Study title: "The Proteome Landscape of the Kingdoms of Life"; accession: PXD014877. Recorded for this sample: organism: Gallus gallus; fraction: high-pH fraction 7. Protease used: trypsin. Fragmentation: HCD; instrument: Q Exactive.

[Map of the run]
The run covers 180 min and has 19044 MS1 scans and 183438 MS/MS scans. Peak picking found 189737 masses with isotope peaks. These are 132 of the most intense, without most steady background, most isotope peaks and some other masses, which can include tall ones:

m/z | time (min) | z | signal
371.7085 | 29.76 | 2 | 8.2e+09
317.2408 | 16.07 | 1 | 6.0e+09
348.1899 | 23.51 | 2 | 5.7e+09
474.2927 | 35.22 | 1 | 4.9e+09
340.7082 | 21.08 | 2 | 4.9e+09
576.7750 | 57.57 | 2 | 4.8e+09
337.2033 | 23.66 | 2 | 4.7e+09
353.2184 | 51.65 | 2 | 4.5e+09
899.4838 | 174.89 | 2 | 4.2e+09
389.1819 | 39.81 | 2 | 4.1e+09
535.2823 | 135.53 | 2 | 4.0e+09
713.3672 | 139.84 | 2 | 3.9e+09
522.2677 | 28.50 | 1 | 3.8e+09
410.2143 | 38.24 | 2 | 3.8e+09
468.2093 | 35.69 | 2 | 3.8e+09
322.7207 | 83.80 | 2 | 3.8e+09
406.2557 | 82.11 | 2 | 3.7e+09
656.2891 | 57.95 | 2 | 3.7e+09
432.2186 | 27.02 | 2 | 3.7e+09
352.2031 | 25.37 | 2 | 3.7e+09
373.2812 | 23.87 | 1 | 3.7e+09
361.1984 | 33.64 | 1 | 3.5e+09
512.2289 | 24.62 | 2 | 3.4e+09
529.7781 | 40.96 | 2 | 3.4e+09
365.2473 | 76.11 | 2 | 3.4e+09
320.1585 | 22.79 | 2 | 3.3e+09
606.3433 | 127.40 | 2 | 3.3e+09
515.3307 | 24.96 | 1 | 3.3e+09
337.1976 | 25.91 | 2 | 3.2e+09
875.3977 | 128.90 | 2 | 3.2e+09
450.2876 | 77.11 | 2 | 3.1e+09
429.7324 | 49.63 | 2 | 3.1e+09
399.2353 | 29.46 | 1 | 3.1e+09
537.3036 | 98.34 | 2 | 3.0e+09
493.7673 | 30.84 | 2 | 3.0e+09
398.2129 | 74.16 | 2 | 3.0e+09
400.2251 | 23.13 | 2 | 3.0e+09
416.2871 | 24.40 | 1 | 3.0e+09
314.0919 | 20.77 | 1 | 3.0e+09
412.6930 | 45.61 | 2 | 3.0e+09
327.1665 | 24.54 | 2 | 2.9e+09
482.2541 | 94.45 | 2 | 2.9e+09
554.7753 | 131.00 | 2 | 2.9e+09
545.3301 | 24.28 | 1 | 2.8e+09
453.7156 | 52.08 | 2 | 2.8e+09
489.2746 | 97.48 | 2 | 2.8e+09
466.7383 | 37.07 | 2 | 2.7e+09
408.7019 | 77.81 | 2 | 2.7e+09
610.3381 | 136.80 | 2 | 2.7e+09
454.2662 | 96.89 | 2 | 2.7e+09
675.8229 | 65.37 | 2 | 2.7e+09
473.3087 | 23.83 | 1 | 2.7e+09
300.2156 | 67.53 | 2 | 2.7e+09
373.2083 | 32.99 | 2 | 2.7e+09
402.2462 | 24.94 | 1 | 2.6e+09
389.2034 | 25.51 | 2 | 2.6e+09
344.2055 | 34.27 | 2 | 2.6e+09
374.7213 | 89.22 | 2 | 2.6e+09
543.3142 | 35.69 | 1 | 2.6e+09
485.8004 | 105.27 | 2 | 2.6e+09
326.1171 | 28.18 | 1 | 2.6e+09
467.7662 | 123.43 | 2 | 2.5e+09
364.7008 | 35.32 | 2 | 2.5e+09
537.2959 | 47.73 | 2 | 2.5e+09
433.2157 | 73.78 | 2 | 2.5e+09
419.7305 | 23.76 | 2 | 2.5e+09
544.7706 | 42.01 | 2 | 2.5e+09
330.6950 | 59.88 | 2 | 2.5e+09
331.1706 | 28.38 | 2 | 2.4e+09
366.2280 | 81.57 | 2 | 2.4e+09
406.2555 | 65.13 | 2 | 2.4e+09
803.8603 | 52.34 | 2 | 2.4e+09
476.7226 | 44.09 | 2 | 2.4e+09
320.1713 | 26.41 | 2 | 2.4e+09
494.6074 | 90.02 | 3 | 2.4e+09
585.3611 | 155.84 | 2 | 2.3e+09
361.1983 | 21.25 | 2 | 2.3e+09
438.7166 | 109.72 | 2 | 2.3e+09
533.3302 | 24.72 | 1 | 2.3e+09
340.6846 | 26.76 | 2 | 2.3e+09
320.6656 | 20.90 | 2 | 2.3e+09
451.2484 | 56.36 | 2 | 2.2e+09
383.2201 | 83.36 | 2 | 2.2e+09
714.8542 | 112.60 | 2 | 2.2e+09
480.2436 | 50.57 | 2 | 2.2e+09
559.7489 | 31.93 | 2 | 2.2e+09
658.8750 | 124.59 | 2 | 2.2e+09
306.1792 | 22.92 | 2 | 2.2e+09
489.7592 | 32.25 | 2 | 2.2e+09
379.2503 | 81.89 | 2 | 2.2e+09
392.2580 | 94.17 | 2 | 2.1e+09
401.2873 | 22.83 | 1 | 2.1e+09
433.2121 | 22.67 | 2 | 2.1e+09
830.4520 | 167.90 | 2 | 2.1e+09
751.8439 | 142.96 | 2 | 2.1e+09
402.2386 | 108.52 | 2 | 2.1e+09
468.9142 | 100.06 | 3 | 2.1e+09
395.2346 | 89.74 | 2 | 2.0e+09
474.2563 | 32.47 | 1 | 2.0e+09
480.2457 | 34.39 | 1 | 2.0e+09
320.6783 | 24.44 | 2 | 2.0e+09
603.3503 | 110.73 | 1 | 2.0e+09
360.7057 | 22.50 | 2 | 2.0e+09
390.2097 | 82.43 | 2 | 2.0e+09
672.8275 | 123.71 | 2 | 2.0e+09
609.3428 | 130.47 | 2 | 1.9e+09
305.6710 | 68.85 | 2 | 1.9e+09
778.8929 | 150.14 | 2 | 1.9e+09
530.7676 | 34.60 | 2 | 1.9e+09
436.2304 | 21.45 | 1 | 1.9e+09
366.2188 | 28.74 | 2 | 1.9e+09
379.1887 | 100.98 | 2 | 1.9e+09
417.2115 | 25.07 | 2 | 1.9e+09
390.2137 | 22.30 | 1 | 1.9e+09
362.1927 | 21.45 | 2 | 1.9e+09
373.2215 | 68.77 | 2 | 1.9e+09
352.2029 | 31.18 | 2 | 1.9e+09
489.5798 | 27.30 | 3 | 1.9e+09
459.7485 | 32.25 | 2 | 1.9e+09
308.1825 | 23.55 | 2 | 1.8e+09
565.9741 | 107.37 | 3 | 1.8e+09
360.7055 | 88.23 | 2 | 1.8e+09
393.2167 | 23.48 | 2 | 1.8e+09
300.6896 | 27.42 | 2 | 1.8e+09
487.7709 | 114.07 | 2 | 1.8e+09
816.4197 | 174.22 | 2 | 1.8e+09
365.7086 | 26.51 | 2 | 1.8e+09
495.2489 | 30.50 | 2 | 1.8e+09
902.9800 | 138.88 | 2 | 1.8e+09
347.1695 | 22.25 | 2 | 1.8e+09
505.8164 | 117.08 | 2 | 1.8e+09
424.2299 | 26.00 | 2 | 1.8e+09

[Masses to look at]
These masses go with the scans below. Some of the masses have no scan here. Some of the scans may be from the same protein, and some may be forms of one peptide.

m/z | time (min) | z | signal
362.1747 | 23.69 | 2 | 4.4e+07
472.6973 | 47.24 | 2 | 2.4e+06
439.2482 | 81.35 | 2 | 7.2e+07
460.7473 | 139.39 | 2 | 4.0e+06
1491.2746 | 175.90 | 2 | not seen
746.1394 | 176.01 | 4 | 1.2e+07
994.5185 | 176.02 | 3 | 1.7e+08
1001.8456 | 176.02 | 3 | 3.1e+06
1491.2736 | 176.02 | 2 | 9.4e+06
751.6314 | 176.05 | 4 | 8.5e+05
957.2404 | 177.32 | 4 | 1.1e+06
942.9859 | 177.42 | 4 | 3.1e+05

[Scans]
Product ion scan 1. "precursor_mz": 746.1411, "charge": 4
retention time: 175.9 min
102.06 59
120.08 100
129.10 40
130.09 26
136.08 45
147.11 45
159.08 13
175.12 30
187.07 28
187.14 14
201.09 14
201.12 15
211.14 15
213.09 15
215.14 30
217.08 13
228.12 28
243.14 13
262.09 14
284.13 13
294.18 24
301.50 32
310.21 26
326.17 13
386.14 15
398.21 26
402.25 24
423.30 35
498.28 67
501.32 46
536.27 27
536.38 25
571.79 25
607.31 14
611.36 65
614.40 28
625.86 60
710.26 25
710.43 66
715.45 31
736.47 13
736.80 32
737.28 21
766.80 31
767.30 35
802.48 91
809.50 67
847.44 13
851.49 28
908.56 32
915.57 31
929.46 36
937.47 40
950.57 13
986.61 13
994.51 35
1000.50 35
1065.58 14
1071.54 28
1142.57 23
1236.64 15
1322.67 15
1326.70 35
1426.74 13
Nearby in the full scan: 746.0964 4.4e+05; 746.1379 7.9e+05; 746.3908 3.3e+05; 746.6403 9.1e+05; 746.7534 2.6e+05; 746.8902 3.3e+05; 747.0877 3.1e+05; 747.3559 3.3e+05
Likeliest peptide: TGPAATTLTDAAAAETLVDSSEVVVIGFFK
Reliability: 90%
Labelled peaks:
immonium E 102.06
immonium F 120.08
y1-H2O 129.10
y1-NH3 130.09
y1 147.11
b2 159.08
y2 294.18
b5 398.21
y4 498.28
y5 611.36
y6 710.43
y7 809.50
y8 908.56
b10 929.46
b11 1000.50
b12 1071.54
b13 1142.57
y12 1326.70

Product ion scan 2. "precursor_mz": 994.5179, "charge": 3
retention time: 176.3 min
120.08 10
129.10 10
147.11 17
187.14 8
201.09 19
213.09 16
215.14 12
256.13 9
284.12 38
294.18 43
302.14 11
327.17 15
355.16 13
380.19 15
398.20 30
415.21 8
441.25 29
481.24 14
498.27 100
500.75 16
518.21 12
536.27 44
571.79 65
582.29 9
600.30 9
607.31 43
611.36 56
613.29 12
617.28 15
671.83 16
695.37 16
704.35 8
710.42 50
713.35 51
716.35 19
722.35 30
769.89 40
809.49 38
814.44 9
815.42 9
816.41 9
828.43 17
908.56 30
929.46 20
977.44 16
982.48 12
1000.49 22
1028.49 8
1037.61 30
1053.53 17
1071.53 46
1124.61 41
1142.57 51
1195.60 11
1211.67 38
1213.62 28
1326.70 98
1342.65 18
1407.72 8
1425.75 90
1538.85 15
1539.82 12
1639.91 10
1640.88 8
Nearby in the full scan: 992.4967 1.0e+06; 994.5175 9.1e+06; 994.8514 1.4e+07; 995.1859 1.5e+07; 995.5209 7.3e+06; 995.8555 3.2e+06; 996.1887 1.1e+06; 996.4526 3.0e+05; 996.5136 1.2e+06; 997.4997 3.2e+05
The same neutral mass as scan 1, in a different charge state and at about the same time. The peaks in common include that scan's y1, y2, y4, y5, y6, y7, y8 and y12.
Likeliest peptide: TGPAATTLTDAAAAETLVDSSEVVVIGFFK
Reliability: 99%
Labelled peaks:
immonium F 120.08
y1-H2O 129.10
y1 147.11
TL-CO internal 187.14
AE internal 201.09
TL internal 215.14
b3 256.13
AET-H2O internal 284.12
y2 294.18
AET internal 302.14
b4 327.17
b5-H2O 380.19
b5 398.20
y3 441.25
b6-H2O 481.24
y4 498.27
b7-H2O 582.29
b7 600.30
y5 611.36
b8-H2O 695.37
y6 710.42
y7 809.49
b9 814.44
y8 908.56
b10 929.46
b11-H2O 982.48
b11 1000.49
y9 1037.61
b12-H2O 1053.53
b12 1071.53
b13 1142.57
b14-H2O 1195.60
y11 1211.67
b14 1213.62
y12 1326.70
b15 1342.65
y13 1425.75
y14 1538.85
y15 1639.91

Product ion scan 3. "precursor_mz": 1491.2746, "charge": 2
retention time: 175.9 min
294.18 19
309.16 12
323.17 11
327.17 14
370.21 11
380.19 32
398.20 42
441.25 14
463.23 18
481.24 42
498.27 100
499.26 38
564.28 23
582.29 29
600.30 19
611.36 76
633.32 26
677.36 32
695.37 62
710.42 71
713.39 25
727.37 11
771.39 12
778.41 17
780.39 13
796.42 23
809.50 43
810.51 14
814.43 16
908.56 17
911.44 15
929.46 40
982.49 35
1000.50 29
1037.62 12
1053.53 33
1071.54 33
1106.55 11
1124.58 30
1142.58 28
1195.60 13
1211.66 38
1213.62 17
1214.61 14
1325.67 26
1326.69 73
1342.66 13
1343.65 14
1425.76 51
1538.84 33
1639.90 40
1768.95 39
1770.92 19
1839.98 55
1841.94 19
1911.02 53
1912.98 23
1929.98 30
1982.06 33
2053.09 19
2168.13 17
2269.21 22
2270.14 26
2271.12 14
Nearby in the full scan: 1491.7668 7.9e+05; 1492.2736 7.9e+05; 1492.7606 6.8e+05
The same neutral mass as scan 1, at another charge and at about the same time. Shared peaks include that scan's b13, y2, y4, y5, y6, y7, y8 and y12.
Likeliest peptide: TGPAATTLTDAAAAETLVDSSEVVVIGFFK
Reliability: 99%
Labelled peaks:
y2 294.18
b4-H2O 309.16
b4 327.17
a5 370.21
b5-H2O 380.19
b5 398.20
y3 441.25
b6-H2O 481.24
y4 498.27
b7-H2O 582.29
b7 600.30
y5 611.36
b8-H2O 695.37
y6 710.42
b8 713.39
b9-H2O 796.42
y7 809.50
b9 814.43
y8 908.56
b10-H2O 911.44
b10 929.46
b11-H2O 982.49
b11 1000.50
y9 1037.62
b12-H2O 1053.53
b12 1071.54
b13-H2O 1124.58
b13 1142.58
b14-H2O 1195.60
y11 1211.66
b14 1213.62
y12 1326.69
b15 1342.66
b15 iso1 1343.65
y13 1425.76
y14 1538.84
y15 1639.90
y16 1768.95
y17 1839.98
y18 1911.02
y19 1982.06
y20 2053.09
y21 2168.13

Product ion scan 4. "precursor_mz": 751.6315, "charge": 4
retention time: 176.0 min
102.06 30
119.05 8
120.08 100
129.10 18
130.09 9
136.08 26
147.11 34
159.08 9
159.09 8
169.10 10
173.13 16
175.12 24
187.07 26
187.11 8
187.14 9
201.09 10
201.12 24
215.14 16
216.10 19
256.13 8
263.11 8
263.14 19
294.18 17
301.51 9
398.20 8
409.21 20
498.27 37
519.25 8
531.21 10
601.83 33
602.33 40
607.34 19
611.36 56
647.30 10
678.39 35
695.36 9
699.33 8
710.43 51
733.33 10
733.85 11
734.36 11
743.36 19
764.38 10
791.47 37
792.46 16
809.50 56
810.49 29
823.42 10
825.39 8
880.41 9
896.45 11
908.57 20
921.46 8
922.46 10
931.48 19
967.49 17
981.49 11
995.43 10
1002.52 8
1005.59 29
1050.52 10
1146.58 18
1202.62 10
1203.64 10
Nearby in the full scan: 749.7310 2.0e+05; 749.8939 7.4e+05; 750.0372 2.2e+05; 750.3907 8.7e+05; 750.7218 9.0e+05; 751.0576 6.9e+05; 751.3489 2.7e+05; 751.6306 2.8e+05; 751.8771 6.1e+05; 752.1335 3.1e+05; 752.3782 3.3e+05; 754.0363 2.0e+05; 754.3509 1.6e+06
Likeliest peptide: TGPAATTLTDAAAAETLVDSSEVVVIGFFK plus a sodium ion in place of a proton (+21.982 Da), site not determined
Reliability: 40%
Labelled peaks:
immonium E 102.06
immonium F 120.08
y1-H2O 129.10
y1-NH3 130.09
y1 147.11
b2 159.08
b3 256.13
y2 294.18
b5 398.20
y4 498.27
y5 611.36
b8-H2O 695.36
y6 710.43
y7-NH3 792.46
y7 809.50
y8 908.57
y17++ 931.48
y19++ 1002.52
y23++ 1202.62

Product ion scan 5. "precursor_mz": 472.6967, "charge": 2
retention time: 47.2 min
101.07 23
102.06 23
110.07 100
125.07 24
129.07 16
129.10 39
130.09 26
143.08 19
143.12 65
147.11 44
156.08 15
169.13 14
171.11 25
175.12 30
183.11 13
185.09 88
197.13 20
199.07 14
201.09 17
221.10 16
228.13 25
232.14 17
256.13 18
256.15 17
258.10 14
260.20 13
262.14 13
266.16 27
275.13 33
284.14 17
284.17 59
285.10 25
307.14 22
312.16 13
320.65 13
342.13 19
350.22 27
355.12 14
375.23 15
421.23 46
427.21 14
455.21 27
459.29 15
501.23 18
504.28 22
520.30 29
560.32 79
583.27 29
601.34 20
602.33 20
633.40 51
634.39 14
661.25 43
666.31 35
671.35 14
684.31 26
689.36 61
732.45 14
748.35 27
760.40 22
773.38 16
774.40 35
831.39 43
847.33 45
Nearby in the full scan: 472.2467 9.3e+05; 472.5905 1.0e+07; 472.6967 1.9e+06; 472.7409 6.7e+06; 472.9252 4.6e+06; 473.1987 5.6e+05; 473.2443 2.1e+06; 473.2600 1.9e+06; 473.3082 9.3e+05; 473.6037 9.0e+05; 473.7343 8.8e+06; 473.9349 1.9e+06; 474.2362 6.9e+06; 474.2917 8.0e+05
Likeliest peptide: PWC[Carbamidomethyl]GHC[Carbamidomethyl]K
Reliability: 80%
Labelled peaks:
immonium H 110.07
y1-H2O 129.10
y1-NH3 130.09
y1 147.11
a2 256.15
b2 284.14
y2 307.14
y4 501.23
y5 661.25
y6 847.33

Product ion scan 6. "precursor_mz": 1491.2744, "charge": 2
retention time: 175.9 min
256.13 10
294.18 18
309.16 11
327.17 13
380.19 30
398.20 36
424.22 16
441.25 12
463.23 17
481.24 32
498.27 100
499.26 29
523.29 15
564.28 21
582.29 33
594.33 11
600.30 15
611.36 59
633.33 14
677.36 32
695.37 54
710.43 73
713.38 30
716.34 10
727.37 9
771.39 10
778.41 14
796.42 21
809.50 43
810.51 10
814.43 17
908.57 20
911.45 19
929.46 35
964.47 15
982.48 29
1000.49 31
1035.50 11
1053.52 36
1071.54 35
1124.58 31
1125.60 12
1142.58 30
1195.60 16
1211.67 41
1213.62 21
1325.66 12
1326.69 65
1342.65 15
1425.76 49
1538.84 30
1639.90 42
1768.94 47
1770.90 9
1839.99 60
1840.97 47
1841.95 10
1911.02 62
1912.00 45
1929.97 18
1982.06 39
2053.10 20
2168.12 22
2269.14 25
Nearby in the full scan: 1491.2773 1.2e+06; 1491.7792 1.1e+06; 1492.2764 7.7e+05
The same precursor as scan 3 and at about the same time. The peaks in common include that scan's y14, y15, y16, y17, y18, y19, y20 and y21.
Likeliest peptide: TGPAATTLTDAAAAETLVDSSEVVVIGFFK
Reliability: 99%
Labelled peaks:
b3 256.13
y2 294.18
b4-H2O 309.16
b4 327.17
b5-H2O 380.19
b5 398.20
y3-NH3 424.22
y3 441.25
b6-H2O 481.24
y4 498.27
b7-H2O 582.29
y5-NH3 594.33
b7 600.30
y5 611.36
b8-H2O 695.37
y6 710.43
b8 713.38
b9-H2O 796.42
y7 809.50
b9 814.43
y8 908.57
b10-H2O 911.45
b10 929.46
b11-H2O 982.48
b11 1000.49
b12-H2O 1053.52
b12 1071.54
b13 1142.58
b14-H2O 1195.60
y11 1211.67
b14 1213.62
y12 1326.69
b15 1342.65
y13 1425.76
y14 1538.84
y15 1639.90
y16 1768.94
b19 1770.90
y17 1839.99
y18 1911.02
y19 1982.06
y20 2053.10
y21 2168.12
y22 2269.14

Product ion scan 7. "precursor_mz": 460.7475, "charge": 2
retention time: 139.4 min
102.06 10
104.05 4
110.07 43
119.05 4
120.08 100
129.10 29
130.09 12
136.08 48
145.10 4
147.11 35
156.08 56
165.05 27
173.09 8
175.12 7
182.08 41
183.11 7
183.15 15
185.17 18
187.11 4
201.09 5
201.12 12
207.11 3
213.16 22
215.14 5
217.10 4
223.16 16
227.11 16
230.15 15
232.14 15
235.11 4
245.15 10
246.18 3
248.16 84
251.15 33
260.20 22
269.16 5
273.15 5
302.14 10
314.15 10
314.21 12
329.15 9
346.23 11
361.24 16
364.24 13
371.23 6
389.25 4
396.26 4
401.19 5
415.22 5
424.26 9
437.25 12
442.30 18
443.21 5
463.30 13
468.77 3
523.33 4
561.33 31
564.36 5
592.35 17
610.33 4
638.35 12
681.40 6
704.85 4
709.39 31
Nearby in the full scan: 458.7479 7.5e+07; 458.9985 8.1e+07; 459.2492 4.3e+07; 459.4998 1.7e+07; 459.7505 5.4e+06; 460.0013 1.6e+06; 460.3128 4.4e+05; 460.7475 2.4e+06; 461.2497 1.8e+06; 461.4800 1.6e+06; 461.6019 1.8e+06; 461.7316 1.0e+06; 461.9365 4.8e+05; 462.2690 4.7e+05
Likeliest peptide: HLLVEFY
Reliability: 95%
Labelled peaks:
immonium E 102.06
immonium H 110.07
immonium F 120.08
immonium Y 136.08
y1 182.08
a2 223.16
b2 251.15
y2 329.15
b3-H2O 346.23
b3 364.24
b4 463.30
a5 564.36
b5 592.35

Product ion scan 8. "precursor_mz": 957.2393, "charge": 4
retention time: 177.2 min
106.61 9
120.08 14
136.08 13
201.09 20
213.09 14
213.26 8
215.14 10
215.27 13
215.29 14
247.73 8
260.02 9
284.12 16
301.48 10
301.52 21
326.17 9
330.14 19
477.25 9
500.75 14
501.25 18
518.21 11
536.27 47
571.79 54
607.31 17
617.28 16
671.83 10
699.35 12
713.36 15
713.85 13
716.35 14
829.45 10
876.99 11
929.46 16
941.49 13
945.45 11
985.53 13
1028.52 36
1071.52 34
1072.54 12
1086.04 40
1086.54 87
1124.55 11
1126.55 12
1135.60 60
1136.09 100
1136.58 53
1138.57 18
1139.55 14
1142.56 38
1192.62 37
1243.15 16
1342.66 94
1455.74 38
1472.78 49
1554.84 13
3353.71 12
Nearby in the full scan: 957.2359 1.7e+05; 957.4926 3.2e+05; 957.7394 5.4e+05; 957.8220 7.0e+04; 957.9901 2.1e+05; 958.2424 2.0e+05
Likeliest peptide: TGPAATTLTDAAAAETLVDSSEVVVIGFFK[Carbamidomethyl]DVTSDAAK
Reliability: 30%
Labelled peaks:
immonium F 120.08
y12++ 671.83
y16++ 876.99
b10 929.46
y17++ 941.49
y19++ 1028.52
b12 1071.52
y20++ 1086.04
y20++ iso1 1086.54
b13-H2O 1124.55
y21++ 1135.60
y10 1138.57
b13 1142.56
b15 1342.66
y13 1455.74
y14 1554.84

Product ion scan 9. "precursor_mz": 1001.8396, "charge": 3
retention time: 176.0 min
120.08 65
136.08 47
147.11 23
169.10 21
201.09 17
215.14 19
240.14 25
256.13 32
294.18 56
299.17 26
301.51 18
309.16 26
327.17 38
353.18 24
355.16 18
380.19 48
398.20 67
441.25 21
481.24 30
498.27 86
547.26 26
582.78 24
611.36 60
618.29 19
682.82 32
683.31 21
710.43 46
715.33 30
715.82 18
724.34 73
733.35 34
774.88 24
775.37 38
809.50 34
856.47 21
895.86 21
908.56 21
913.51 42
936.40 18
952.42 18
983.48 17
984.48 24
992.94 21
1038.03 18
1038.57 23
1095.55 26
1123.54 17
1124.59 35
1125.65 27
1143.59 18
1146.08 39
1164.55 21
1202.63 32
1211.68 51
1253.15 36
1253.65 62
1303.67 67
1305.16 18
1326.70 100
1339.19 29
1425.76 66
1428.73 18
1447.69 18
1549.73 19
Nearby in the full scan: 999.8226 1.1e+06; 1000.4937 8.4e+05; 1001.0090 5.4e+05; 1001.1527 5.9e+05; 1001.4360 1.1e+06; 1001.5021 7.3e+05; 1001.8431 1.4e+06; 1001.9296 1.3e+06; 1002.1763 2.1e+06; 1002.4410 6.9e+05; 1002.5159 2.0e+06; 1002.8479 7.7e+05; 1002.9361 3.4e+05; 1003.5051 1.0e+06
Against scan 1, this peptide measures about 21.96 Da heavier. Shared peaks include scan 1's y1, y2, y4, y5, y6, y7, y8 and y12. Moved by the same mass: that scan's b13 to 1164.55.
Likeliest peptide: TGPAATTLTDAAAAETLVDSSEVVVIGFFK, carrying a sodium ion in place of a proton (+21.982 Da) at an undetermined site
Reliability: 90%
Labelled peaks:
immonium F 120.08
y1 147.11
PA internal 169.10
AE internal 201.09
TL internal 215.14
PAA internal 240.14
b3 256.13
y2 294.18
a4 299.17
b4-H2O 309.16
b4 327.17
b5-H2O 380.19
b5 398.20
y3 441.25
b6-H2O 481.24
y4 498.27
y5 611.36
y6 710.43
y7 809.50
y8 908.56
y21++ 1095.55
y22++ 1146.08
b13 1164.55
y23++ 1202.63
y11 1211.68
y24++ 1253.15
y24++ iso1 1253.65
y25++ 1303.67
y12 1326.70
y26++ 1339.19
y13 1425.76

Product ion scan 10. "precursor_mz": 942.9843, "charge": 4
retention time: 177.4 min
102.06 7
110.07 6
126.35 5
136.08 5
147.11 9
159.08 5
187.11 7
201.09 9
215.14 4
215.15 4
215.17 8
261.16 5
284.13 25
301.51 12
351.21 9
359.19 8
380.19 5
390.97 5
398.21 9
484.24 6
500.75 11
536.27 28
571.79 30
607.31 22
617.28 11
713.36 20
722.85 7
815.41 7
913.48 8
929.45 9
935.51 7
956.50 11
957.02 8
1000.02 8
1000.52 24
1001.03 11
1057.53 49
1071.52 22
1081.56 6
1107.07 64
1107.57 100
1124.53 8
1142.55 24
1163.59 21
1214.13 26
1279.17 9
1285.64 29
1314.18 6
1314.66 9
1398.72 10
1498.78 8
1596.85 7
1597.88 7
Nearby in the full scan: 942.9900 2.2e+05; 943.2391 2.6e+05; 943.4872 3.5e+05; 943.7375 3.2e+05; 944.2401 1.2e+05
Against scan 1, the neutral mass is about 787.37 Da heavier. Recurring here: that scan's b2, b5, b10, b12, b13 and y1. Moved by the same mass: that scan's y2 to 1081.56 (y10 here), y4 to 1285.64 (y12 here), y5 to 1398.72 (y13 here), y7 to 1596.85 (y15 here).
Likeliest peptide: TGPAATTLTDAAAAETLVDSSEVVVIGFFKDVTSDAAK
Reliability: 90%
Labelled peaks:
immonium E 102.06
y1 147.11
b2 159.08
AE internal 201.09
b5-H2O 380.19
b5 398.21
b10 929.45
y18++ 956.50
y19++ 1000.02
y20++ 1057.53
b12 1071.52
y10 1081.56
y21++ 1107.07
y21++ iso1 1107.57
b13 1142.55
y22++ 1163.59
y23++ 1214.13
y12 1285.64
y25++ 1314.18
y13 1398.72
y15 1596.85

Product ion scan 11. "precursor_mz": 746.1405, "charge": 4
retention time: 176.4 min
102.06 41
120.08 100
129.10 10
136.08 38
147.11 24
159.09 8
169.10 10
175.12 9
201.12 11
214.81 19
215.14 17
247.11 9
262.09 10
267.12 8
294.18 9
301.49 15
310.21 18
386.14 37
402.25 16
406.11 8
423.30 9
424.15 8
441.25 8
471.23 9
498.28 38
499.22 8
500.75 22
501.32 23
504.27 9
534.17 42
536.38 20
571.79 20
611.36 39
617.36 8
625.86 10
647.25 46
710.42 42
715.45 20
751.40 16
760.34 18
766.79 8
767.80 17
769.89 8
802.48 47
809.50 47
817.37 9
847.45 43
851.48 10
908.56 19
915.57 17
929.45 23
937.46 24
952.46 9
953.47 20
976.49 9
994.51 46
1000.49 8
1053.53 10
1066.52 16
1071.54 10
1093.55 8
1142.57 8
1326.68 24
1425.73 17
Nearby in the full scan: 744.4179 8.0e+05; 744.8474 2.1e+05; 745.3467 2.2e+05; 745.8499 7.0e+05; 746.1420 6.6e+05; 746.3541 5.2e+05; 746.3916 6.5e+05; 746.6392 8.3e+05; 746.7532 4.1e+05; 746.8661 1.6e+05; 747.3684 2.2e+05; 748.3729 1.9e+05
Same neutral mass as scan 2, at another charge and at about the same time. Recurring here: that scan's y3, y4, y5, y6, y7, y8, y12 and y13.
Likeliest peptide: TGPAATTLTDAAAAETLVDSSEVVVIGFFK
Reliability: 90%
Labelled peaks:
immonium E 102.06
immonium F 120.08
y1-H2O 129.10
y1 147.11
y2 294.18
y3 441.25
y4 498.28
y5 611.36
y6 710.42
y7 809.50
y8 908.56
b10 929.45
parent+++ 994.51
b11 1000.49
b12-H2O 1053.53
b12 1071.54
b13 1142.57
y12 1326.68
y13 1425.73

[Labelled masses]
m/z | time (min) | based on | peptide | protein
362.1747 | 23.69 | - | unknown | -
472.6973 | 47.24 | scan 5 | PWC[Carbamidomethyl]GHC[Carbamidomethyl]K (uncertain) | P4HB (or a close relative), if the peptide is right
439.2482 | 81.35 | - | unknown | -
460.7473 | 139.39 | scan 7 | HLLVEFY | P4HB
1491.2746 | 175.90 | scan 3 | TGPAATTLTDAAAAETLVDSSEVVVIGFFK | P4HB
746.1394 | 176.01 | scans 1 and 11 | TGPAATTLTDAAAAETLVDSSEVVVIGFFK | P4HB
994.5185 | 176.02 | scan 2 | TGPAATTLTDAAAAETLVDSSEVVVIGFFK | P4HB
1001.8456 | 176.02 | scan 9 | TGPAATTLTDAAAAETLVDSSEVVVIGFFK + a sodium ion in place of a proton (+21.982 Da) (site open) | P4HB
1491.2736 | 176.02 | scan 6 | TGPAATTLTDAAAAETLVDSSEVVVIGFFK | P4HB
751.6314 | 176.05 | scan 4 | TGPAATTLTDAAAAETLVDSSEVVVIGFFK + a sodium ion in place of a proton (+21.982 Da) (site open) (only a guess) | P4HB, if the peptide is right
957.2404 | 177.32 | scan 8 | TGPAATTLTDAAAAETLVDSSEVVVIGFFK[Carbamidomethyl]DVTSDAAK (only a guess) | P4HB, if the peptide is right
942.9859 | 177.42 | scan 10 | TGPAATTLTDAAAAETLVDSSEVVVIGFFKDVTSDAAK | P4HB

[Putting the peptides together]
- Scans 1, 2, 3, 6, 7, 9, 10 and 11: 3 peptides of Protein disulfide-isomerase (P4HB, P09102). These scans cover residues 48-54 and 138-175 of its 515 residues. Scans 4, 5 and 8 may belong here too.